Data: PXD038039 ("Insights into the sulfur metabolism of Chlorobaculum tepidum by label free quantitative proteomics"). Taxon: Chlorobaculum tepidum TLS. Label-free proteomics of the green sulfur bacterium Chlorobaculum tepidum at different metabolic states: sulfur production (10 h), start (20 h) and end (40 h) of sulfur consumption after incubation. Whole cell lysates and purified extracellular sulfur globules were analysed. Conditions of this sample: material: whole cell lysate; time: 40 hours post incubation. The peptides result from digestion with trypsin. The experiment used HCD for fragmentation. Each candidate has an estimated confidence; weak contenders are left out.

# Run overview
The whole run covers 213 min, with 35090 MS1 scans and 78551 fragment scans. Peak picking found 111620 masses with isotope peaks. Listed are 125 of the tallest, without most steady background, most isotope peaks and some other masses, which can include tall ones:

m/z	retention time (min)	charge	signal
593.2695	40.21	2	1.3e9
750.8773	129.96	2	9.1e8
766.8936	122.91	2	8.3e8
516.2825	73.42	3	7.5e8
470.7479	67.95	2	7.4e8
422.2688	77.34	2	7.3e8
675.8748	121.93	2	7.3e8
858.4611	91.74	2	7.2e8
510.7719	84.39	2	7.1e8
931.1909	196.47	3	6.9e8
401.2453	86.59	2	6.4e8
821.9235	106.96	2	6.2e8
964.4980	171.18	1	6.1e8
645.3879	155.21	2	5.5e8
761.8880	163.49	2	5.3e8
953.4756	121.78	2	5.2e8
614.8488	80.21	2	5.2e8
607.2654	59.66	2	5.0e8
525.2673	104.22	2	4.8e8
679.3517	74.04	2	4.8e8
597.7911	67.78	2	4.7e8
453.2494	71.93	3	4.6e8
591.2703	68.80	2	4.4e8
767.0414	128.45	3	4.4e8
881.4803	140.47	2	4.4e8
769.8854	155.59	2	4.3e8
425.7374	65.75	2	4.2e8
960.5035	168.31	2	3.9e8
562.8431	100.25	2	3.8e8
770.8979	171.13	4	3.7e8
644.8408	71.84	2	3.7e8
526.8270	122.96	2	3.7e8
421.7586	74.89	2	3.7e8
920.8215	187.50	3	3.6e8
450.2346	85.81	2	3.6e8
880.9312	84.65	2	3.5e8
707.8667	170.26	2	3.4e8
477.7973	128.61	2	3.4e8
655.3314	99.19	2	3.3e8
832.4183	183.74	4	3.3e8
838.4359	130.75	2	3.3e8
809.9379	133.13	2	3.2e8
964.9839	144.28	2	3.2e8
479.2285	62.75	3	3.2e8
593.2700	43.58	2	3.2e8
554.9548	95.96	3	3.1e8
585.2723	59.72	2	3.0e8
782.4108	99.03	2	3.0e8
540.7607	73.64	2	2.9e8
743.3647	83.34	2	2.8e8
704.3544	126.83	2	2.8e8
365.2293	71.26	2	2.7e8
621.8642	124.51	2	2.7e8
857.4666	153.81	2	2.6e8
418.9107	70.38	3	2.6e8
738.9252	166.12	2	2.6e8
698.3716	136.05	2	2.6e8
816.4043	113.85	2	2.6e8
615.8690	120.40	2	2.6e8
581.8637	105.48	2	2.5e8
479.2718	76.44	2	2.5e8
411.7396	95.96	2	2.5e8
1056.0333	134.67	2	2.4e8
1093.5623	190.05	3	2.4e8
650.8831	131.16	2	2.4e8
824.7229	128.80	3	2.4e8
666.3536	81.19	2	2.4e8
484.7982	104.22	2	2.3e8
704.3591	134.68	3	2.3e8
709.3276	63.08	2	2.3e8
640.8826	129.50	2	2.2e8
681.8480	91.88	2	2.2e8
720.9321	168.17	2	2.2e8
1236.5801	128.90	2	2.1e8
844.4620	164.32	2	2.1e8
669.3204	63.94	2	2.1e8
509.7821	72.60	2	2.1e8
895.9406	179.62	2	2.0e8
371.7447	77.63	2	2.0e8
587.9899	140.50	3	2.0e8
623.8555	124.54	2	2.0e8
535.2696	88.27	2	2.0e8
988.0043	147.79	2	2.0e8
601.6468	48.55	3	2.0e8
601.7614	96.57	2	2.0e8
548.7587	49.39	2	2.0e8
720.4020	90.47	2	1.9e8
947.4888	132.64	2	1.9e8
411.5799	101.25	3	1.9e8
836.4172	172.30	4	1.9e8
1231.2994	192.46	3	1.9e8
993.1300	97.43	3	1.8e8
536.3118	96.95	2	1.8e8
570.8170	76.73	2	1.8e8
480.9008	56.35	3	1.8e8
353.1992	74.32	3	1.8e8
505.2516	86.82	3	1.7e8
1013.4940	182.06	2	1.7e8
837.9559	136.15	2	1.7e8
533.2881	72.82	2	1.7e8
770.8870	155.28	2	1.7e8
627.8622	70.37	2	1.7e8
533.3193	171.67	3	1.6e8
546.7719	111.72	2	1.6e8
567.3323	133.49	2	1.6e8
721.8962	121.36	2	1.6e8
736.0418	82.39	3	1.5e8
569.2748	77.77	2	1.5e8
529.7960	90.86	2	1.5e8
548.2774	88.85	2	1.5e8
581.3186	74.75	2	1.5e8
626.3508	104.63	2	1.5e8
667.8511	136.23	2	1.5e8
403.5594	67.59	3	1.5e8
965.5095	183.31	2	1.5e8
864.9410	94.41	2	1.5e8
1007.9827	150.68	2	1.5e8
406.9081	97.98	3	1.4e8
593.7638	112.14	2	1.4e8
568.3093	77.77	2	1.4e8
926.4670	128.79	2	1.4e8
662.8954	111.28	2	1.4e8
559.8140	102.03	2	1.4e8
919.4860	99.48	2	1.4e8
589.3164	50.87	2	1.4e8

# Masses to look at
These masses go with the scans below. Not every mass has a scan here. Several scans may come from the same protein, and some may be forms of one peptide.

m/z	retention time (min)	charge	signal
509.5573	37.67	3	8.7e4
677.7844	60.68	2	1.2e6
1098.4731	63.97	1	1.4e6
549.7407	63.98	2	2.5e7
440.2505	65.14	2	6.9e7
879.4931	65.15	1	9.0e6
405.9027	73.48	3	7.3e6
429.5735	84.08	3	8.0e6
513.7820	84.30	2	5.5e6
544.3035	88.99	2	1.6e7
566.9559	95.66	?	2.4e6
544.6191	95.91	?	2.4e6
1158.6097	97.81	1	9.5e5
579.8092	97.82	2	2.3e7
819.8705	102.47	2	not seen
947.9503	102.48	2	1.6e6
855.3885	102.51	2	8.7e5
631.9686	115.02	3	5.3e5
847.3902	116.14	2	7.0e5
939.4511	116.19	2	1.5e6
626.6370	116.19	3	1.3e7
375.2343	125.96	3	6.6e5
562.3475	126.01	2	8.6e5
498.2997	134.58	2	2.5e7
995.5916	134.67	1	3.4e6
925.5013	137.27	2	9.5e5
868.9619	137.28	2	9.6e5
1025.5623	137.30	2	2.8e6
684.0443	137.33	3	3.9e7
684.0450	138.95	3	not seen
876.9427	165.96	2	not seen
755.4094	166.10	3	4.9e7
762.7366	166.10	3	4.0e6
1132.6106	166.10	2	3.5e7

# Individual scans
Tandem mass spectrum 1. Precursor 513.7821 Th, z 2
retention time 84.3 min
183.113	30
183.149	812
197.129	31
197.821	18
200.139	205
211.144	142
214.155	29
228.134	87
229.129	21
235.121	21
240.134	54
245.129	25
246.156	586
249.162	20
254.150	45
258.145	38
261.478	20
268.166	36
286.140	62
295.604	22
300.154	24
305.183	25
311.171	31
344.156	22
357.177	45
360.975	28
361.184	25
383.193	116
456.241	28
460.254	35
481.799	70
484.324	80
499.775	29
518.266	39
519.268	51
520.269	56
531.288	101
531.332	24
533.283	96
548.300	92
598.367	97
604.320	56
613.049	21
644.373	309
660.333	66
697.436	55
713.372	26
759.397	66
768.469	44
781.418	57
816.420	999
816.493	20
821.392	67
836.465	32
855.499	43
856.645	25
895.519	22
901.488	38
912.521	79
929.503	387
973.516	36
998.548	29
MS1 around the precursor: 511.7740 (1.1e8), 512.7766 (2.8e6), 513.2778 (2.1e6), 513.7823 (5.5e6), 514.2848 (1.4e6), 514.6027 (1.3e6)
Plausible peptides:
#1 PIGDLAVDAR	confident
Ion assignments:
183.149  a2
211.144  b2
229.129  y2-NH3
246.156  y2
268.166  b3
286.140  IGD internal
300.154  DLA internal
344.156  y3-NH3
357.177  GDLA internal
361.184  y3
383.193  b4
460.254  y4
531.288  y5
644.373  y6
759.397  y7
816.420  y8
929.503  y9

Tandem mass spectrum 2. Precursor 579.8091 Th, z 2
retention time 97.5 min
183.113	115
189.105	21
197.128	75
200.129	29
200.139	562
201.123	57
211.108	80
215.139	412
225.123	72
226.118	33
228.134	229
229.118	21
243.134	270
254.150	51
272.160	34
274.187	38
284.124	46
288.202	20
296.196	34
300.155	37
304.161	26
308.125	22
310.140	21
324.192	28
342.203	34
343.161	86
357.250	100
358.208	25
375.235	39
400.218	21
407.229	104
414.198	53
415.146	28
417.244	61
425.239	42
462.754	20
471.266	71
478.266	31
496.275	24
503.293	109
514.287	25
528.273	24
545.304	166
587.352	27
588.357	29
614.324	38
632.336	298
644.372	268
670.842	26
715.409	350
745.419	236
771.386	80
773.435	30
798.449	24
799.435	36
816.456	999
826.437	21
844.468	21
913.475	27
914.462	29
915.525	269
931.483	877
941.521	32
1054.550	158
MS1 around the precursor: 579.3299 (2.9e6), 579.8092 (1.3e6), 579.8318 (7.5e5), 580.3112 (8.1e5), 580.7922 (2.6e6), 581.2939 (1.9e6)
Plausible peptides:
#1 NLDAIEQSIR	confident
Ion assignments:
183.113  SI-H2O internal
200.139  a2
201.123  SI internal
211.108  b2-NH3
228.134  b2
229.118  LD internal
288.202  y2
300.155  LDA internal
343.161  b3
358.208  y3-NH3
375.235  y3
400.218  y7-NH3++
414.198  b4
503.293  y4
614.324  y5-H2O
632.336  y5
745.419  y6
798.449  y7-H2O
799.435  y7-NH3
816.456  y7
913.475  y8-H2O
914.462  y8-NH3
931.483  y8
Looks chimeric with: ELVTAVQLER (2+), giving b2 243.134, y2 304.161, b3 342.203, y3 417.244, b5 514.287, y4 545.304, y5 644.372, y6 715.409, y8 915.525

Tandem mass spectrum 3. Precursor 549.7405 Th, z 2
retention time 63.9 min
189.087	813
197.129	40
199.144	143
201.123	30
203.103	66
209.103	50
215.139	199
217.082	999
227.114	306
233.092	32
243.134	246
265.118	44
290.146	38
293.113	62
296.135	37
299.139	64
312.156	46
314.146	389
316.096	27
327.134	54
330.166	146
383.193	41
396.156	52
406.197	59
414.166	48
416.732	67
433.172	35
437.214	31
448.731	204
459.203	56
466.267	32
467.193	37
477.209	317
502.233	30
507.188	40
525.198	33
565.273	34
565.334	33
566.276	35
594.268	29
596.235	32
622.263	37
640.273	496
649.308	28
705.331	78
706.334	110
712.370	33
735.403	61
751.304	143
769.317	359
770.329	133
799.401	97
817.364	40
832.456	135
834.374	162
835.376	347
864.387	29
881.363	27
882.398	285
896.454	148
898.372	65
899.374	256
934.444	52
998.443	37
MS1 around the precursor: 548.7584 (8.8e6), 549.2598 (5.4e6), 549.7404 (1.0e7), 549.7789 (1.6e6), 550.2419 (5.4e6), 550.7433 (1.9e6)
Plausible peptides:
#1 SELEYYSAH	confident
Ion assignments:
189.087  a2
209.103  y2-H2O
215.139  EL-CO internal
217.082  b2
227.114  y2
243.134  EL internal
265.118  EY-CO internal
293.113  EY internal
296.135  y3-H2O
299.139  YY-CO internal
312.156  b3-H2O
314.146  y3
327.134  YY internal
330.166  b3
396.156  YYS-H2O internal
406.197  LEY internal
414.166  YYS internal
477.209  y4
640.273  y5
751.304  y6-H2O
769.317  y6
864.387  y7-H2O
882.398  y7
Looks chimeric with: TTPSM(ox)VAFTK (2+), giving b2 203.103, y4 466.267, y5 565.334, y6 712.370, y7 799.401, y8 896.454

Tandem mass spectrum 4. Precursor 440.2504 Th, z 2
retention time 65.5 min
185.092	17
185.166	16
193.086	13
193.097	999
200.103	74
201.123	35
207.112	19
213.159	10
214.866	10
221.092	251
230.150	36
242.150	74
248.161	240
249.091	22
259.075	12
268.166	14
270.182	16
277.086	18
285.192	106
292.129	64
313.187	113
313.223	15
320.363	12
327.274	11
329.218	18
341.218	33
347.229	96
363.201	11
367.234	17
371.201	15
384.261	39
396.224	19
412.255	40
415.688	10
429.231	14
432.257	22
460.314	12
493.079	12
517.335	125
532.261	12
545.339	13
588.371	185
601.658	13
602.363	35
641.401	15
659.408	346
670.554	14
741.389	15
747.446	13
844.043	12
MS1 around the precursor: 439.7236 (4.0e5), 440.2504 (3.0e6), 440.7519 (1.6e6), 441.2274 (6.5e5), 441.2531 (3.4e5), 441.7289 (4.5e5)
Plausible peptides:
#1 GYAAGLVTK	confident
Ion assignments:
185.166  LV-CO internal
193.097  a2
200.103  AAG internal
201.123  VT internal
213.159  LV internal
221.092  b2
230.150  y2-H2O
242.150  AGL internal
248.161  y2
270.182  GLV internal
292.129  b3
313.187  AAGL internal
329.218  y3-H2O
341.218  AGLV internal
347.229  y3
460.314  y4
517.335  y5
588.371  y6
641.401  y7-H2O
659.408  y7

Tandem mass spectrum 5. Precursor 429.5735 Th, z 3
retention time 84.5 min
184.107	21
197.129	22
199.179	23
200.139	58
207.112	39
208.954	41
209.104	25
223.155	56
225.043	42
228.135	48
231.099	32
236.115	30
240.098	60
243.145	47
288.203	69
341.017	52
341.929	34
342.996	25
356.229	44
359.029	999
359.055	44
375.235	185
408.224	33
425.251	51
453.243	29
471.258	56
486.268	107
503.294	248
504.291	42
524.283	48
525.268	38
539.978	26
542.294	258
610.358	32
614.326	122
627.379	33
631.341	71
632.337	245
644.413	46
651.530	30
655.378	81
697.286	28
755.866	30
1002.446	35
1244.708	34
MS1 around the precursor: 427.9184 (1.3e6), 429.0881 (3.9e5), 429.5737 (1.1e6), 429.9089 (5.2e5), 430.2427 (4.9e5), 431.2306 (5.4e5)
Compared with scan 2, the neutral mass is about 128.10 Da heavier. The peaks in common include scan 2's y2, y3, y4 and y5. Moved by the same mass: that scan's b2 to 356.229 (b3 here), b3 to 471.258 (b4 here), b4 to 542.294 (b5 here).
Plausible peptides:
#1 KNLDAIEQSIR	confident
Ion assignments:
200.139  NL-CO internal
228.135  NL internal
243.145  b2
288.203  y2
356.229  b3
375.235  y3
453.243  b4-H2O
471.258  b4
486.268  y4-NH3
503.294  y4
524.283  b5-H2O
525.268  b5-NH3
542.294  b5
614.326  y5-H2O
627.379  a6
632.337  y5
655.378  b6

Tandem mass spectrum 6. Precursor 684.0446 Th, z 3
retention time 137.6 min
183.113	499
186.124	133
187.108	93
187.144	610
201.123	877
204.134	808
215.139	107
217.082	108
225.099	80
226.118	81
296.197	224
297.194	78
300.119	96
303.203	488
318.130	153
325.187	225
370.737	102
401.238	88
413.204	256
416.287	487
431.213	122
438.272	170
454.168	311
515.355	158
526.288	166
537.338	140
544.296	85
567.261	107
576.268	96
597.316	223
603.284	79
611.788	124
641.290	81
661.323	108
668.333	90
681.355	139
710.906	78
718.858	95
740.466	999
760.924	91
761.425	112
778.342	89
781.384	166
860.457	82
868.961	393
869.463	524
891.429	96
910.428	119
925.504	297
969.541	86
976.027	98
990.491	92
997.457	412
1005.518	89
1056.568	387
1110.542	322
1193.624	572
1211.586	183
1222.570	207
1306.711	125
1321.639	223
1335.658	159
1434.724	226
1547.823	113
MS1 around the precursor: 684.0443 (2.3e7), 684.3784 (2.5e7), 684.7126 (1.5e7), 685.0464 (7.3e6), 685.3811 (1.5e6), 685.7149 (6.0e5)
Plausible peptides:
#1 VTLSETLLHSNDPGAVLVGK	confident
Ion assignments:
183.113  b2-H2O
186.124  y2-H2O
187.108  y2-NH3
187.144  TL-CO internal
201.123  b2
204.134  y2
215.139  TL internal
217.082  SE internal
225.099  HS internal
226.118  PGA internal
296.197  b3-H2O
300.119  SET-H2O internal
303.203  y3
318.130  SET internal
325.187  PGAV internal
370.737  y8++
401.238  b4
416.287  y4
431.213  TLSE internal
438.272  PGAVL internal
454.168  HSND internal
515.355  y5
537.338  PGAVLV internal
597.316  y12++
740.466  y8
760.924  y15++
761.425  y15++ isotope
860.457  y17-NH3++
868.961  y17++
869.463  y17++ isotope
925.504  y18++
969.541  y10
976.027  y19++
1056.568  y11
1193.624  y12
1306.711  y13

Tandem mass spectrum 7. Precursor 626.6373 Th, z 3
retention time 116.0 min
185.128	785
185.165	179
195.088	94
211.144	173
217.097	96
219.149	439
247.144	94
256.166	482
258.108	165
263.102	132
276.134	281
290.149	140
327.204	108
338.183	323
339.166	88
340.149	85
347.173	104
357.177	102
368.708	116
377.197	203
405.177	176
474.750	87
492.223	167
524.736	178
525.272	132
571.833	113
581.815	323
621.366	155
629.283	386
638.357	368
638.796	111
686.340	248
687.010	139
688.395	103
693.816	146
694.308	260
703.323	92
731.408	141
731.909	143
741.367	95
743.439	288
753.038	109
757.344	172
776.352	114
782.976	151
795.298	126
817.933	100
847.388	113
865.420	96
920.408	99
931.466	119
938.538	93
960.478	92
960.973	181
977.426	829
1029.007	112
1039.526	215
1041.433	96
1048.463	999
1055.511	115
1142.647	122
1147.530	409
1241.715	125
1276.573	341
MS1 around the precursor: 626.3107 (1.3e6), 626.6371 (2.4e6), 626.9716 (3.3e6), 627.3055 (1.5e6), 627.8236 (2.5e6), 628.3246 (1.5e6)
Plausible peptides:
#1 ALAAFQEVAGYQHDMAR	confident
Ion assignments:
185.128  b2
256.166  b3
258.108  QE internal
276.134  FQ internal
290.149  AAF internal
327.204  b4
339.166  QEV-H2O internal
347.173  AFQ internal
357.177  QEV internal
377.197  y3
405.177  FQE internal
492.223  y4
524.736  y9++
629.283  y5
638.796  y11++
693.816  y12-H2O++
694.308  y12-NH3++
757.344  y6
776.352  y13++
847.388  y15++
920.408  y7
977.426  y8
1048.463  y9
1147.530  y10
1276.573  y11

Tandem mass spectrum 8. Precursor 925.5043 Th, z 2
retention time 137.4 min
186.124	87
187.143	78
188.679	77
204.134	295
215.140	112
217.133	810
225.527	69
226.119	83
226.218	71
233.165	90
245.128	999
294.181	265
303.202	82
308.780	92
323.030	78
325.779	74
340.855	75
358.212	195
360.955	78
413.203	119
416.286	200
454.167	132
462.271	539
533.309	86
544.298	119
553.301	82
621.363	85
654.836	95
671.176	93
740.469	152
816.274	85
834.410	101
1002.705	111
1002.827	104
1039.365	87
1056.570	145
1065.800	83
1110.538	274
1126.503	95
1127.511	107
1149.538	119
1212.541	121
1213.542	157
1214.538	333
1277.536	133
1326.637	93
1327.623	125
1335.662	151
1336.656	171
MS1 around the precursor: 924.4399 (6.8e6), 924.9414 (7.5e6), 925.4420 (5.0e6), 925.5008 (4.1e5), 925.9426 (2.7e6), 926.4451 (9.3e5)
Against scan 6, the neutral mass is about 200.12 Da lighter. The peaks in common include that scan's y2, y3, y4, y8 and y11.
Plausible peptides:
#1 LSETLLHSNDPGAVLVGK	fairly confident
Ion assignments:
186.124  y2-H2O
204.134  y2
303.202  y3
413.203  b4-H2O
416.286  y4
544.298  b5
740.469  y8
1056.570  y11
1110.538  b10
1335.662  b13
1336.656  b13 isotope

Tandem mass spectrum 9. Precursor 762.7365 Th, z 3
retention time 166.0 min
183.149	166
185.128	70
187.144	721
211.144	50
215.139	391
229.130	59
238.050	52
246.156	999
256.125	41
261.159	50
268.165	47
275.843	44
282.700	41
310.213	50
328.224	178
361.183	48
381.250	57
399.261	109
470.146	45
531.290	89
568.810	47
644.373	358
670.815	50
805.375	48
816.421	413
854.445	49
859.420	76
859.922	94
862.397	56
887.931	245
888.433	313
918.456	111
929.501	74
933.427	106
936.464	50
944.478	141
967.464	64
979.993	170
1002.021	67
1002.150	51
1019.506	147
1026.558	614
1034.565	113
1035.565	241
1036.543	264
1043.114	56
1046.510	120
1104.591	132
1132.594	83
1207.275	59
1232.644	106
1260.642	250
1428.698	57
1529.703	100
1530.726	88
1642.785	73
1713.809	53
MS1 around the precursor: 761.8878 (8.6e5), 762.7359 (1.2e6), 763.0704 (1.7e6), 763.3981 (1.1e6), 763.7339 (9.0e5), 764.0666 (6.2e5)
Relative to scan 1, the neutral mass is about 1259.64 Da heavier. The peaks in common include that scan's y2, y3, y5, y6, y8 and y9.
Plausible peptides:
#1 TILALGPDDTIQPIGDLAVDAR and a sodium ion in place of a proton (+21.982 Da), position not fixed by the fragments	fairly confident
Ion assignments:
183.149  PI-CO internal
185.128  LA internal
187.144  a2
211.144  PI internal
215.139  b2
229.130  y2-NH3
246.156  y2
268.165  LGP internal
310.213  b3-H2O
328.224  b3
361.183  y3
381.250  b4-H2O
399.261  b4
531.290  y5
568.810  y11-H2O++
644.373  y6
816.421  y8
859.420  y16++
859.922  y16++ isotope
887.931  y17++
888.433  y17++ isotope
918.456  b9
929.501  y9
944.478  y18++
979.993  y19++
1019.506  b10
1026.558  y10
1036.543  y20++
1104.591  a11
1132.594  b11
1232.644  a12
1260.642  b12

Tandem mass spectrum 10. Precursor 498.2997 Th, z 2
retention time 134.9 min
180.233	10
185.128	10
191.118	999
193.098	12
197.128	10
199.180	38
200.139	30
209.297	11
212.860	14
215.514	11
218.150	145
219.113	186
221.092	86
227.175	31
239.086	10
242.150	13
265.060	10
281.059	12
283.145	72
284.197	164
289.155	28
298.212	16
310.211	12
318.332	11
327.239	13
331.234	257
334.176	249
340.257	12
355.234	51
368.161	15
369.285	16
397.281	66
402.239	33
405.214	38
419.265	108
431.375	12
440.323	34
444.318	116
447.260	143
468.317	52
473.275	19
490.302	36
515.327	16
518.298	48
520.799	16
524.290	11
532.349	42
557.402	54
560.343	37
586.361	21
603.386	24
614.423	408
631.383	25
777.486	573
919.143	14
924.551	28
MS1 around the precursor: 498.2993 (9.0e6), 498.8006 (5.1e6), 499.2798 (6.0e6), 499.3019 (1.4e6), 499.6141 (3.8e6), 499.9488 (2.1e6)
Plausible peptides:
#1 AFYGLILAK	confident
Ion assignments:
185.128  LA internal
191.118  a2
193.098  YG-CO internal
199.180  LI-CO internal
200.139  y2-H2O
218.150  y2
219.113  b2
221.092  YG internal
227.175  LI internal
284.197  GLI internal
298.212  ILA internal
331.234  y3
334.176  YGL internal
340.257  LIL internal
368.161  FYG internal
397.281  GLIL internal
444.318  y4
447.260  YGLI internal
557.402  y5
614.423  y6
777.486  y7
924.551  y8

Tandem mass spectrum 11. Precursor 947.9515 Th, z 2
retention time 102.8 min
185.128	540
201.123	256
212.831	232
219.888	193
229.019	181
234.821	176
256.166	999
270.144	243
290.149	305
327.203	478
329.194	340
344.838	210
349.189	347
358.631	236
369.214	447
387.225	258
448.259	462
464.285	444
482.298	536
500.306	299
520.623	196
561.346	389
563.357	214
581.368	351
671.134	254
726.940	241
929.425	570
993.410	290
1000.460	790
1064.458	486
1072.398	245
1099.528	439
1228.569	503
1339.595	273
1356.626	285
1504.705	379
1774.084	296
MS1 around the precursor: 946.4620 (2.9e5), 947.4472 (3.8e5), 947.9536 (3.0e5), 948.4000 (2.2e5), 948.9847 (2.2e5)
Plausible peptides:
#1 ALAAFQEVAGYQHDM(ox)AR at M+1	fairly confident
Ion assignments:
185.128  b2
256.166  b3
290.149  AAF internal
327.203  b4
329.194  y3-CH4SO
929.425  y8-CH4SO
1000.460  y9-CH4SO
1064.458  y9
1099.528  y10-CH4SO
1228.569  y11-CH4SO
1356.626  y12-CH4SO

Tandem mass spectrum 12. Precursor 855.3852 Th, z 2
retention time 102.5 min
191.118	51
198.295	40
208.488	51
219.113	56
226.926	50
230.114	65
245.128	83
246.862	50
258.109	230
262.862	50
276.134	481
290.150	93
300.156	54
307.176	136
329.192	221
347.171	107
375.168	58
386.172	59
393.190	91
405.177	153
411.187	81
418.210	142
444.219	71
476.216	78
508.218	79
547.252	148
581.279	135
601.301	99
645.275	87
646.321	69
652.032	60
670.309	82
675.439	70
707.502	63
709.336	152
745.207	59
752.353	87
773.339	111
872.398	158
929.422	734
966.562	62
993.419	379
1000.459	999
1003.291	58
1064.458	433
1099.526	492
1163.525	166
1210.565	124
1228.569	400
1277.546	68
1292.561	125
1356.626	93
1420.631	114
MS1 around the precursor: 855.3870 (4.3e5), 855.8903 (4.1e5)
Plausible peptides:
#1 AAFQEVAGYQHDM(ox)AR	confident
Ion assignments:
290.150  b3
300.156  EVA internal
329.192  y3-CH4SO
347.171  AFQ internal
393.190  y3
405.177  FQE internal
418.210  b4
444.219  y4-CH4SO
476.216  AFQE internal
508.218  y4
547.252  b5
581.279  y5-CH4SO
645.275  y5
646.321  b6
709.336  y6-CH4SO
773.339  y6
872.398  y7-CH4SO
929.422  y8-CH4SO
993.419  y8
1000.459  y9-CH4SO
1064.458  y9
1099.526  y10-CH4SO
1163.525  y10
1228.569  y11-CH4SO
1292.561  y11
1356.626  y12-CH4SO
1420.631  y12

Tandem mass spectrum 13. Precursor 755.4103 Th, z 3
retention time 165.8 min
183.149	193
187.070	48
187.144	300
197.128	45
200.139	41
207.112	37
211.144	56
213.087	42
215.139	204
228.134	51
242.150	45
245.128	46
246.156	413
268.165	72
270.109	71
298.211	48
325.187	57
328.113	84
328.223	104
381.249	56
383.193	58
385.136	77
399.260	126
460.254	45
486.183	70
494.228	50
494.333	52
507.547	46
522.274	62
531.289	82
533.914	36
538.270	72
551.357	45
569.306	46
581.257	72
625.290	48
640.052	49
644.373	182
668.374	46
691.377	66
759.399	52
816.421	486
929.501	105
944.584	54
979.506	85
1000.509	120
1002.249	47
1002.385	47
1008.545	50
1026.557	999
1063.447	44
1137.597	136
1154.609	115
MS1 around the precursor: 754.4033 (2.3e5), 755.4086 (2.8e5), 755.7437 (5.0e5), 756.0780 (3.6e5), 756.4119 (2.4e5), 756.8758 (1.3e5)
Compared with scan 9, the neutral mass is about 21.98 Da lighter. Recurring here: that scan's b3, b4, y2, y5, y6, y8, y9 and y10.
Plausible peptides:
#1 TILALGPDDTIQPIGDLAVDAR	confident
Ion assignments:
183.149  PI-CO internal
187.070  DA internal
187.144  a2
197.128  b2-H2O
211.144  PI internal
213.087  PD internal
215.139  b2
242.150  IQ internal
246.156  y2
268.165  LGP internal
270.109  GPD internal
298.211  ILA internal
328.113  PDD internal
328.223  b3
381.249  b4-H2O
383.193  LGPD internal
385.136  GPDD internal
399.260  b4
460.254  y4
494.333  b5-H2O
531.289  y5
551.357  b6-H2O
644.373  y6
759.399  y7
816.421  y8
929.501  y9
979.506  b10-H2O
1008.545  y10-H2O
1026.557  y10
1137.597  y11-NH3
1154.609  y11

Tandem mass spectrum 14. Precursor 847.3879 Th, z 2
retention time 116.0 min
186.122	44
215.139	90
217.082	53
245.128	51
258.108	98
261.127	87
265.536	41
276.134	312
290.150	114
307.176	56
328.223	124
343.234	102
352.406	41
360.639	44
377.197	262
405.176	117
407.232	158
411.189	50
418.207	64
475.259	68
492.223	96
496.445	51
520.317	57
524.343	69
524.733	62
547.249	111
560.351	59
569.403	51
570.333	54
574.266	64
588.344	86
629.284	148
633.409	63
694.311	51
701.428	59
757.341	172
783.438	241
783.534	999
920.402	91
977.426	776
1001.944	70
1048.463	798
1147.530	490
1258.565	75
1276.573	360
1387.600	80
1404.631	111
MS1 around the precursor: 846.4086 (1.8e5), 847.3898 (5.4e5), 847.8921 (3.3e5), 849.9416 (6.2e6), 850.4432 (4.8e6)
Against scan 12, the neutral mass is about 15.99 Da lighter. Shared peaks include that scan's b3, b4 and b5. Moved by the same mass: scan 12's y3 to 377.197, y4 to 492.223, y5 to 629.284, y6 to 757.341, y8 to 977.426.
Plausible peptides:
#1 AAFQEVAGYQHDMAR	confident
Ion assignments:
258.108  QE internal
276.134  FQ internal
290.150  b3
377.197  y3
405.176  FQE internal
418.207  b4
492.223  y4
524.733  y9++
547.249  b5
574.266  y10++
629.284  y5
694.311  y12-NH3++
757.341  y6
920.402  y7
977.426  y8
1048.463  y9
1147.530  y10
1258.565  y11-H2O
1276.573  y11
1387.600  y12-NH3
1404.631  y12

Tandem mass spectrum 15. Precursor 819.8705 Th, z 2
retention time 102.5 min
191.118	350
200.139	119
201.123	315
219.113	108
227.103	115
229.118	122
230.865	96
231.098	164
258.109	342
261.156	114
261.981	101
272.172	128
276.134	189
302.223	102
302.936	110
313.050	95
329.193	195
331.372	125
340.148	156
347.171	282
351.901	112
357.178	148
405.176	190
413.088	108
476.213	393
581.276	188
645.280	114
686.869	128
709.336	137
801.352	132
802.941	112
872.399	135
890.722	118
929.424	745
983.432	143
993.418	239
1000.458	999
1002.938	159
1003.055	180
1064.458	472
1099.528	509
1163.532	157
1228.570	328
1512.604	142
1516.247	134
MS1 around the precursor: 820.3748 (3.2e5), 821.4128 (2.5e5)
Relative to scan 12, this peptide measures about 71.03 Da lighter. Recurring here: that scan's y5, y8, y9 and y10. Shifted by that mass: that scan's b3 to 219.113 (b2 here), b5 to 476.213 (b4 here).
Plausible peptides:
#1 AFQEVAGYQHDM(ox)AR	fairly confident
Ion assignments:
191.118  a2
219.113  b2
329.193  y3-CH4SO
347.171  b3
357.178  QEV internal
405.176  FQE internal
476.213  b4
581.276  y5-CH4SO
645.280  y5
709.336  y6-CH4SO
872.399  y7-CH4SO
929.424  y8-CH4SO
993.418  y8
1000.458  y9-CH4SO
1064.458  y9
1099.528  y10-CH4SO
1163.532  y10
1228.570  y11-CH4SO

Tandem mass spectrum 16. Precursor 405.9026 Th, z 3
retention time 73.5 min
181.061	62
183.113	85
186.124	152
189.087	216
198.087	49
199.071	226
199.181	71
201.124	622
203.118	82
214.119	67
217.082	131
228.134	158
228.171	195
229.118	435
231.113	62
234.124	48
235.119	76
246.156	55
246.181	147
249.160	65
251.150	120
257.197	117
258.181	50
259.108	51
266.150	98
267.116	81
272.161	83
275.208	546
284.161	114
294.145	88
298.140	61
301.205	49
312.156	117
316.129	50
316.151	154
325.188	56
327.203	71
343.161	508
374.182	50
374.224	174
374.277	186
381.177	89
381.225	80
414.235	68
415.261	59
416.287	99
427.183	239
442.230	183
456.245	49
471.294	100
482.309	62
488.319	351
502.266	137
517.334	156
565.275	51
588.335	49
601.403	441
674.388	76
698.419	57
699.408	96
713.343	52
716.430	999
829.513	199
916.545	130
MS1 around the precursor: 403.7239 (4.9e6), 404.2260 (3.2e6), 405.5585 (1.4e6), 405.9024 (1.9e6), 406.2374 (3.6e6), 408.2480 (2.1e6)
Plausible peptides:
#1 AVESIDLNVKK	confident
Ion assignments:
257.197  y2-H2O
258.181  y2-NH3
272.161  a3
275.208  y2
298.140  VES-H2O internal
301.205  y5++
316.151  VES internal
327.203  LNV internal
343.161  DLN internal
374.277  y3
415.261  y7++
442.230  DLNV internal
456.245  IDLN internal
471.294  y4-NH3
488.319  y4
601.403  y5
698.419  y6-H2O
699.408  y6-NH3
716.430  y6
829.513  y7
916.545  y8

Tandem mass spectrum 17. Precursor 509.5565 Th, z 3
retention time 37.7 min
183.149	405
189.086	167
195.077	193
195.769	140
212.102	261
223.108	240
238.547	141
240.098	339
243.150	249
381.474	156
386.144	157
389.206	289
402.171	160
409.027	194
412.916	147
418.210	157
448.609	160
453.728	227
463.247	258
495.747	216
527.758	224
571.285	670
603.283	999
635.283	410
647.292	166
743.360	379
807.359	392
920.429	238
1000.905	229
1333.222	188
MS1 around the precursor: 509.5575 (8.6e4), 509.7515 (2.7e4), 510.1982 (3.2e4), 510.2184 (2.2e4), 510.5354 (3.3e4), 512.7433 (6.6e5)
Plausible peptides:
#1 EQSEM(ox)EIDM(ox)ARR	fairly confident
Ion assignments:
240.098  b2-H2O
389.206  y6++
453.728  y7++
603.283  y10-CH4SO++
635.283  y10++
647.292  y5-NH3

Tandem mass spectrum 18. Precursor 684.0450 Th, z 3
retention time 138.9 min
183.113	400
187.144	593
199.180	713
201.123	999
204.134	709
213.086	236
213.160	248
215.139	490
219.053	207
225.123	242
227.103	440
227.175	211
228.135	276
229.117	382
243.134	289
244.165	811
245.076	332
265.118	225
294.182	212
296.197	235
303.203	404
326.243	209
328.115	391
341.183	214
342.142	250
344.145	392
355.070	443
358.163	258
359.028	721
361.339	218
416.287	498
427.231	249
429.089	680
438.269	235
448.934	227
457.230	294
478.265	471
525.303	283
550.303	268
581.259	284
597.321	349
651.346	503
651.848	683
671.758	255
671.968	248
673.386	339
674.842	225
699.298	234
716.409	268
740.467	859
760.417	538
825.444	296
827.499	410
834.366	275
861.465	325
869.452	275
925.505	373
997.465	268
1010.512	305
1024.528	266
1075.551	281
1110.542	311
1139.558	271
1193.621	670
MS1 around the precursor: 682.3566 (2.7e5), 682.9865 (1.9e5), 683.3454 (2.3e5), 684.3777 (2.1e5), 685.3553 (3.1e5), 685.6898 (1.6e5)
Same precursor as scan 6. The peaks in common include that scan's b2, y2, y3, y4, y8, y12, y12++ and y18++.
Plausible peptides:
#1 VTLSETLLHSNDPGAVLVGK	fairly confident
Ion assignments:
183.113  b2-H2O
201.123  b2
204.134  y2
228.135  GAV internal
296.197  b3-H2O
303.203  y3
416.287  y4
438.269  PGAVL internal
597.321  y12++
740.467  y8
825.444  y16++
925.505  y18++
1193.621  y12

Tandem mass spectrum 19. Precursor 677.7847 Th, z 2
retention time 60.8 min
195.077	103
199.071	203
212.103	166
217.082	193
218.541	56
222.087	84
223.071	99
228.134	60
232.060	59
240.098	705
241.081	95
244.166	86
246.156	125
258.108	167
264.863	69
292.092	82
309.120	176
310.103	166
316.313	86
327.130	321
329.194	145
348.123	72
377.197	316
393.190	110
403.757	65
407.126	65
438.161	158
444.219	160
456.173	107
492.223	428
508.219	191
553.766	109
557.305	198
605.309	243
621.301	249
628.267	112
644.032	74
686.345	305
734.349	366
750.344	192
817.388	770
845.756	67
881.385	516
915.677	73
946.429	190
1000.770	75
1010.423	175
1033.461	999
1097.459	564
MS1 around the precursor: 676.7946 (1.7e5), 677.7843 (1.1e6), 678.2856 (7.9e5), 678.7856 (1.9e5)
Plausible peptides:
#1 EQSEM(ox)EIDMAR	fairly confident
#2 EQSEMEIDM(ox)AR	doubtful
The doubt is over which residue is modified.
Ion assignments for the first candidate:
199.071  SE-H2O internal
217.082  SE internal
240.098  b2-H2O
241.081  b2-NH3
246.156  y2
258.108  b2
327.130  b3-H2O
377.197  y3
456.173  b4-H2O
492.223  y4
605.309  y5
734.349  y6
817.388  y7-CH4SO
881.385  y7
946.429  y8-CH4SO
1010.423  y8
1033.461  y9-CH4SO
1097.459  y9

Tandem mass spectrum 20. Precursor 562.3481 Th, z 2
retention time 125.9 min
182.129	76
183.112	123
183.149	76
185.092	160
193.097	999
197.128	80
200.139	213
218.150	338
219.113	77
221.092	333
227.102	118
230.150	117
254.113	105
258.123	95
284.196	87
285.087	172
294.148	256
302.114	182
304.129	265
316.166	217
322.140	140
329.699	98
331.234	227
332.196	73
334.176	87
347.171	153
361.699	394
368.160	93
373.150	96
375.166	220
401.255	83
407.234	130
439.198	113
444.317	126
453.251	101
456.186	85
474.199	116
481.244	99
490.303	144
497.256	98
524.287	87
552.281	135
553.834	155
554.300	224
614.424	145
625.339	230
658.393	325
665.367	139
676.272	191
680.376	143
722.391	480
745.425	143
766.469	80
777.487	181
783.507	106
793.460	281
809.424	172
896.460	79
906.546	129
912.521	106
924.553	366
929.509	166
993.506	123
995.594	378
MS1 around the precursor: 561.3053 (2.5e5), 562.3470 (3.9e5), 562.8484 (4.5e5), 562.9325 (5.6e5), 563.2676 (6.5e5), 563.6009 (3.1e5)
Relative to scan 10, the neutral mass is about 128.10 Da heavier. Shared peaks include scan 10's y2, y3, y4, y6, y7 and y8.
Plausible peptides:
#1 KAFYGLILAK	confident
Ion assignments:
182.129  b2-H2O
183.112  b2-NH3
200.139  b2
218.150  y2
284.196  GLI internal
331.234  y3
334.176  YGL internal
368.160  FYG internal
439.198  AFYG internal
444.317  y4
481.244  FYGL internal
553.834  prec-NH3++
614.424  y6
680.376  b6
777.487  y7
793.460  b7
906.546  b8
924.553  y8
995.594  y9

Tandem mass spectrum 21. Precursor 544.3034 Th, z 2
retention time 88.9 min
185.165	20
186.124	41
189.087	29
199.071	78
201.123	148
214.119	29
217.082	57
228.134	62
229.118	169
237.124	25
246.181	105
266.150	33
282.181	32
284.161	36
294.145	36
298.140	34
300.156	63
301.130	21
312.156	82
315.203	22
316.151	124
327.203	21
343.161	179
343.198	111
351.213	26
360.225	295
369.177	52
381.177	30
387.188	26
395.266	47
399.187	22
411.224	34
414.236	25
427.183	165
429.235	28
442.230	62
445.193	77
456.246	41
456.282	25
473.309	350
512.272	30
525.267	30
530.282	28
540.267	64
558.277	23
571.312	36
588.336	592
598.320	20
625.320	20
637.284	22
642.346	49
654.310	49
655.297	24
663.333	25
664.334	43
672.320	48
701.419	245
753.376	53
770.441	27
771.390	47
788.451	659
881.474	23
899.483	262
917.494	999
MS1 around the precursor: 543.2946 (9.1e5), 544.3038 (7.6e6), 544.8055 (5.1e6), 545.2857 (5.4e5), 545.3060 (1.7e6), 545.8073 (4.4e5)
Against scan 16, the neutral mass is about 128.09 Da lighter. Shifted by that mass: that scan's y3 to 246.181 (y2 here), y4 to 360.225 (y3 here), y5 to 473.309 (y4 here), y6 to 588.336 (y5 here), y7 to 701.419 (y6 here).
Plausible peptides:
#1 AVESIDLNVK	confident
Ion assignments:
186.124  NV-CO internal
189.087  ES-CO internal
199.071  ES-H2O internal
201.123  SI internal
214.119  NV internal
217.082  ES internal
228.134  LN internal
229.118  VE internal
246.181  y2
298.140  VES-H2O internal
300.156  b3
316.151  VES internal
327.203  LNV internal
343.161  DLN internal
343.198  y3-NH3
351.213  y6++
360.225  y3
369.177  b4-H2O
387.188  b4
429.235  VESI internal
442.230  DLNV internal
445.193  ESID internal
456.246  IDLN internal
456.282  y4-NH3
473.309  y4
571.312  y5-NH3
588.336  y5
701.419  y6
770.441  y7-H2O
788.451  y7
899.483  y8-H2O
917.494  y8

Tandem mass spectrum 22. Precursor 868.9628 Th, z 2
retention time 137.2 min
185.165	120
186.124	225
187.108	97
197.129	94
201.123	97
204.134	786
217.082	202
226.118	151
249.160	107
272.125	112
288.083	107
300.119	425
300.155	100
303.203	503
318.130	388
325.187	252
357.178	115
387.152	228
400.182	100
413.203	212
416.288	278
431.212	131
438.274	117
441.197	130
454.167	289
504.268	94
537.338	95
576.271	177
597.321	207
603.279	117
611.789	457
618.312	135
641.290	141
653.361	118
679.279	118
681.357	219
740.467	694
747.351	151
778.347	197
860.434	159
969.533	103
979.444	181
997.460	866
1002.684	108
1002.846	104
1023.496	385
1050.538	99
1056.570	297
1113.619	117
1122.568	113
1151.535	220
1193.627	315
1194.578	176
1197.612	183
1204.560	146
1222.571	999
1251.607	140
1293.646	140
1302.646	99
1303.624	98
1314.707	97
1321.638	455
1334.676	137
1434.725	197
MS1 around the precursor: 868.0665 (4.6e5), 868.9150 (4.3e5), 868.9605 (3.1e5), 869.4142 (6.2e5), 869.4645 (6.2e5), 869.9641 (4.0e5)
Against scan 8, the neutral mass is about 113.08 Da lighter. The two peak together, so the shorter may have broken off the longer in the ion source. Recurring here: scan 8's y2, y3, y4, y8 and y11. Moved by the same mass: that scan's b5 to 431.212 (b4 here), b10 to 997.460 (b9 here), b13 to 1222.571 (b12 here).
Plausible peptides:
#1 SETLLHSNDPGAVLVGK	confident
Ion assignments:
186.124  y2-H2O
187.108  y2-NH3
204.134  y2
217.082  b2
226.118  PGA internal
300.119  b3-H2O
303.203  y3
318.130  b3
325.187  PGAV internal
413.203  b4-H2O
416.288  y4
431.212  b4
438.274  PGAVL internal
454.167  HSND internal
537.338  PGAVLV internal
576.271  b11++
597.321  y12++
603.279  b12-NH3++
611.789  b12++
653.361  a6
681.357  b6
740.467  y8
969.533  y10
979.444  b9-H2O
997.460  b9
1056.570  y11
1151.535  b11
1193.627  y12
1194.578  a12
1204.560  b12-H2O
1222.571  b12
1293.646  a13
1303.624  b13-H2O
1321.638  b13
1434.725  b14

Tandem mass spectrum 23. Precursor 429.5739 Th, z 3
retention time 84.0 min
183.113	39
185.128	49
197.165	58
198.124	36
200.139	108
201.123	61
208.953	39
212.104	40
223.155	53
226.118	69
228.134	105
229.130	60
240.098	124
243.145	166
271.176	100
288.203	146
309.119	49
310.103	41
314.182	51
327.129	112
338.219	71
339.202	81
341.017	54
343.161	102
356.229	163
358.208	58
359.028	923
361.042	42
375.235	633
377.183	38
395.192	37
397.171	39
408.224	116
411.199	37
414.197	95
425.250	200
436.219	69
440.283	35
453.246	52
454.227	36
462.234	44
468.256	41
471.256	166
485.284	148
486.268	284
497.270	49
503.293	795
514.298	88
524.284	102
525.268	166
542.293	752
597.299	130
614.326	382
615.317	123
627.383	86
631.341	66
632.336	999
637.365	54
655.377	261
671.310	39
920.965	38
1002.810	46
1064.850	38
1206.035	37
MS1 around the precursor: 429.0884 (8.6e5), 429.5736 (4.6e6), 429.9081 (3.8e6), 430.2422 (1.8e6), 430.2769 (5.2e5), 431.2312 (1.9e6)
The same precursor as scan 5. Shared peaks include that scan's b3, b4, b5, b6, y2, y3, y4 and y5.
Plausible peptides:
#1 KNLDAIEQSIR	confident
Ion assignments:
183.113  SI-H2O internal
185.128  AI internal
200.139  NL-CO internal
201.123  SI internal
226.118  b2-NH3
228.134  NL internal
243.145  b2
271.176  y2-NH3
288.203  y2
338.219  b3-H2O
339.202  b3-NH3
343.161  NLD internal
356.229  b3
358.208  y3-NH3
375.235  y3
414.197  NLDA internal
453.246  b4-H2O
454.227  b4-NH3
471.256  b4
485.284  y4-H2O
486.268  y4-NH3
503.293  y4
514.298  a5
524.284  b5-H2O
525.268  b5-NH3
542.293  b5
614.326  y5-H2O
627.383  a6
632.336  y5
637.365  b6-H2O
655.377  b6

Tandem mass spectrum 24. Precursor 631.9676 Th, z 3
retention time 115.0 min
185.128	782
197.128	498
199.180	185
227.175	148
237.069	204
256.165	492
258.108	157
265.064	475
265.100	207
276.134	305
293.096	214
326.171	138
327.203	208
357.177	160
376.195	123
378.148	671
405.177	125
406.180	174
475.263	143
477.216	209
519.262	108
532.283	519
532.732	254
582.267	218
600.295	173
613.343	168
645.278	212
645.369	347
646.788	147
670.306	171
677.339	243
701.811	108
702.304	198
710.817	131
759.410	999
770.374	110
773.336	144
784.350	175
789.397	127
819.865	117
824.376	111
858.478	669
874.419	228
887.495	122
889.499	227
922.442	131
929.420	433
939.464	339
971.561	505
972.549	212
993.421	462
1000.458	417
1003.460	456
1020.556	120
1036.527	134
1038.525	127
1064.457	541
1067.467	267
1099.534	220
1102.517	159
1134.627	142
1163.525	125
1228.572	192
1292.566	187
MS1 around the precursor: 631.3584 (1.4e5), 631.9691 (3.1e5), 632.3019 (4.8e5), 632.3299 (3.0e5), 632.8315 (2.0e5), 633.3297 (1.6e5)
Relative to scan 7, this peptide measures about 15.99 Da heavier. The peaks in common include that scan's b2, b3 and b4. Shifted by that mass, divided by the ion's charge: that scan's y5 to 645.278, y6 to 773.336, y8 to 993.421, y9 to 1064.457, y9++ to 532.732.
Plausible peptides:
#1 ALAAFQEVAGYQHDM(ox)AR	confident
Ion assignments:
185.128  b2
256.165  b3
327.203  b4
357.177  QEV internal
405.177  FQE internal
532.732  y9++
582.267  y10++
645.278  y5
646.788  y11++
701.811  y12-H2O++
702.304  y12-NH3++
710.817  y12++
773.336  y6
784.350  y13++
819.865  y14++
929.420  y8-CH4SO
993.421  y8
1000.458  y9-CH4SO
1064.457  y9
1099.534  y10-CH4SO
1163.525  y10
1228.572  y11-CH4SO
1292.566  y11

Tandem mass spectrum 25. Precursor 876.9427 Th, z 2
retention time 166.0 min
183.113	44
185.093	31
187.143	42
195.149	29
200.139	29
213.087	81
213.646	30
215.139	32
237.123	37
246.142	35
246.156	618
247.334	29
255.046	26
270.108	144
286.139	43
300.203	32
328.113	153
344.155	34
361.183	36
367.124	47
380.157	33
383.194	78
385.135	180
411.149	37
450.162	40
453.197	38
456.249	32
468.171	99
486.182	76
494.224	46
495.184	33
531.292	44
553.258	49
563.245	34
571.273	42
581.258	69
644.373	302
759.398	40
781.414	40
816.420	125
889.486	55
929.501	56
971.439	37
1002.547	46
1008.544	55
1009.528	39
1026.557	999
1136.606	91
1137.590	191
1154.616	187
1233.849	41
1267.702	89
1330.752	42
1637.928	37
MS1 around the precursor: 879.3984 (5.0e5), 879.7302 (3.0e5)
Relative to scan 13, the neutral mass is about 511.34 Da lighter. The peaks in common include scan 13's y2, y5, y6, y7, y8, y9, y10 and y11.
Plausible peptides:
#1 GPDDTIQPIGDLAVDAR	confident
Ion assignments:
185.093  PD-CO internal
187.143  TI-CO internal
213.087  PD internal
215.139  TI internal
246.156  y2
270.108  b3
286.139  IGD internal
328.113  PDD internal
344.155  y3-NH3
361.183  y3
367.124  b4-H2O
383.194  PIGD internal
385.135  b4
456.249  y9-H2O++
468.171  b5-H2O
486.182  b5
531.292  y5
581.258  b6-H2O
644.373  y6
759.398  y7
816.420  y8
929.501  y9
1008.544  y10-H2O
1009.528  y10-NH3
1026.557  y10
1136.606  y11-H2O
1137.590  y11-NH3
1154.616  y11
1267.702  y12

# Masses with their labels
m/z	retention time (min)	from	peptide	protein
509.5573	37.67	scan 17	EQSEM(ox)EIDM(ox)ARR	LipD protein, putative (Q8KAV2)
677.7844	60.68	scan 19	EQSEM(ox)EIDMAR (site uncertain)	LipD protein, putative (Q8KAV2)
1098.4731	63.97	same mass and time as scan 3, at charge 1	SELEYYSAH	LipD protein, putative (Q8KAV2)
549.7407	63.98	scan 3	SELEYYSAH	LipD protein, putative (Q8KAV2)
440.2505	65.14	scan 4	GYAAGLVTK	LipD protein, putative (Q8KAV2)
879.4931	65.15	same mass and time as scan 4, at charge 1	GYAAGLVTK	LipD protein, putative (Q8KAV2)
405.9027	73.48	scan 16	AVESIDLNVKK	LipD protein, putative (Q8KAV2)
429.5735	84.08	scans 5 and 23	KNLDAIEQSIR	LipD protein, putative (Q8KAV2)
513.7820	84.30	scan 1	PIGDLAVDAR	LipD protein, putative (Q8KAV2)
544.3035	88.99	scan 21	AVESIDLNVK	LipD protein, putative (Q8KAV2)
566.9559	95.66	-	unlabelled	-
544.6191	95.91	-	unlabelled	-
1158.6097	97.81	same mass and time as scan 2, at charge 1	NLDAIEQSIR	LipD protein, putative (Q8KAV2)
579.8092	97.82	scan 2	NLDAIEQSIR	LipD protein, putative (Q8KAV2)
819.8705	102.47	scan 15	AFQEVAGYQHDM(ox)AR	LipD protein, putative (Q8KAV2)
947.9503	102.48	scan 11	ALAAFQEVAGYQHDM(ox)AR at M+1	LipD protein, putative (Q8KAV2)
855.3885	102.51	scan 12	AAFQEVAGYQHDM(ox)AR	LipD protein, putative (Q8KAV2)
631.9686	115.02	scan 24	ALAAFQEVAGYQHDM(ox)AR	LipD protein, putative (Q8KAV2)
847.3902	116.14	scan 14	AAFQEVAGYQHDMAR	LipD protein, putative (Q8KAV2)
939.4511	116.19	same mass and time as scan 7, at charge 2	ALAAFQEVAGYQHDMAR	LipD protein, putative (Q8KAV2)
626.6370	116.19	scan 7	ALAAFQEVAGYQHDMAR	LipD protein, putative (Q8KAV2)
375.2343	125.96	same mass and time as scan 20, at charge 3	KAFYGLILAK	LipD protein, putative (Q8KAV2)
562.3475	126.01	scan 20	KAFYGLILAK	LipD protein, putative (Q8KAV2)
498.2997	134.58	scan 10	AFYGLILAK	LipD protein, putative (Q8KAV2)
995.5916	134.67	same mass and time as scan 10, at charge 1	AFYGLILAK	LipD protein, putative (Q8KAV2)
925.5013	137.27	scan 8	LSETLLHSNDPGAVLVGK	LipD protein, putative (Q8KAV2)
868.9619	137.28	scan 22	SETLLHSNDPGAVLVGK	LipD protein, putative (Q8KAV2)
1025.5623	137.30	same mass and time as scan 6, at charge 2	VTLSETLLHSNDPGAVLVGK	LipD protein, putative (Q8KAV2)
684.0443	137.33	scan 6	VTLSETLLHSNDPGAVLVGK	LipD protein, putative (Q8KAV2)
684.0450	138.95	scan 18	VTLSETLLHSNDPGAVLVGK	LipD protein, putative (Q8KAV2)
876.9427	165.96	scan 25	GPDDTIQPIGDLAVDAR	LipD protein, putative (Q8KAV2)
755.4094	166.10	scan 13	TILALGPDDTIQPIGDLAVDAR	LipD protein, putative (Q8KAV2)
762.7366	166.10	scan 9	TILALGPDDTIQPIGDLAVDAR plus a sodium ion in place of a proton (+21.982 Da), site not determined	LipD protein, putative (Q8KAV2)
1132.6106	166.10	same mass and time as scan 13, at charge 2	TILALGPDDTIQPIGDLAVDAR	LipD protein, putative (Q8KAV2)

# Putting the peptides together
- Scans 1, 2, 3, 4, 5, 6, 7, 8, 9, 10, 11, 12, 13, 14, 15, 16, 17, 18, 19, 20, 21, 22, 23, 24 and 25: 19 peptides of LipD protein, putative (CT2049, Q8KAV2). These scans cover residues 71-90, 160-190, 202-210, 243-264, 282-298, 365-376 and 442-450 of its 450 residues.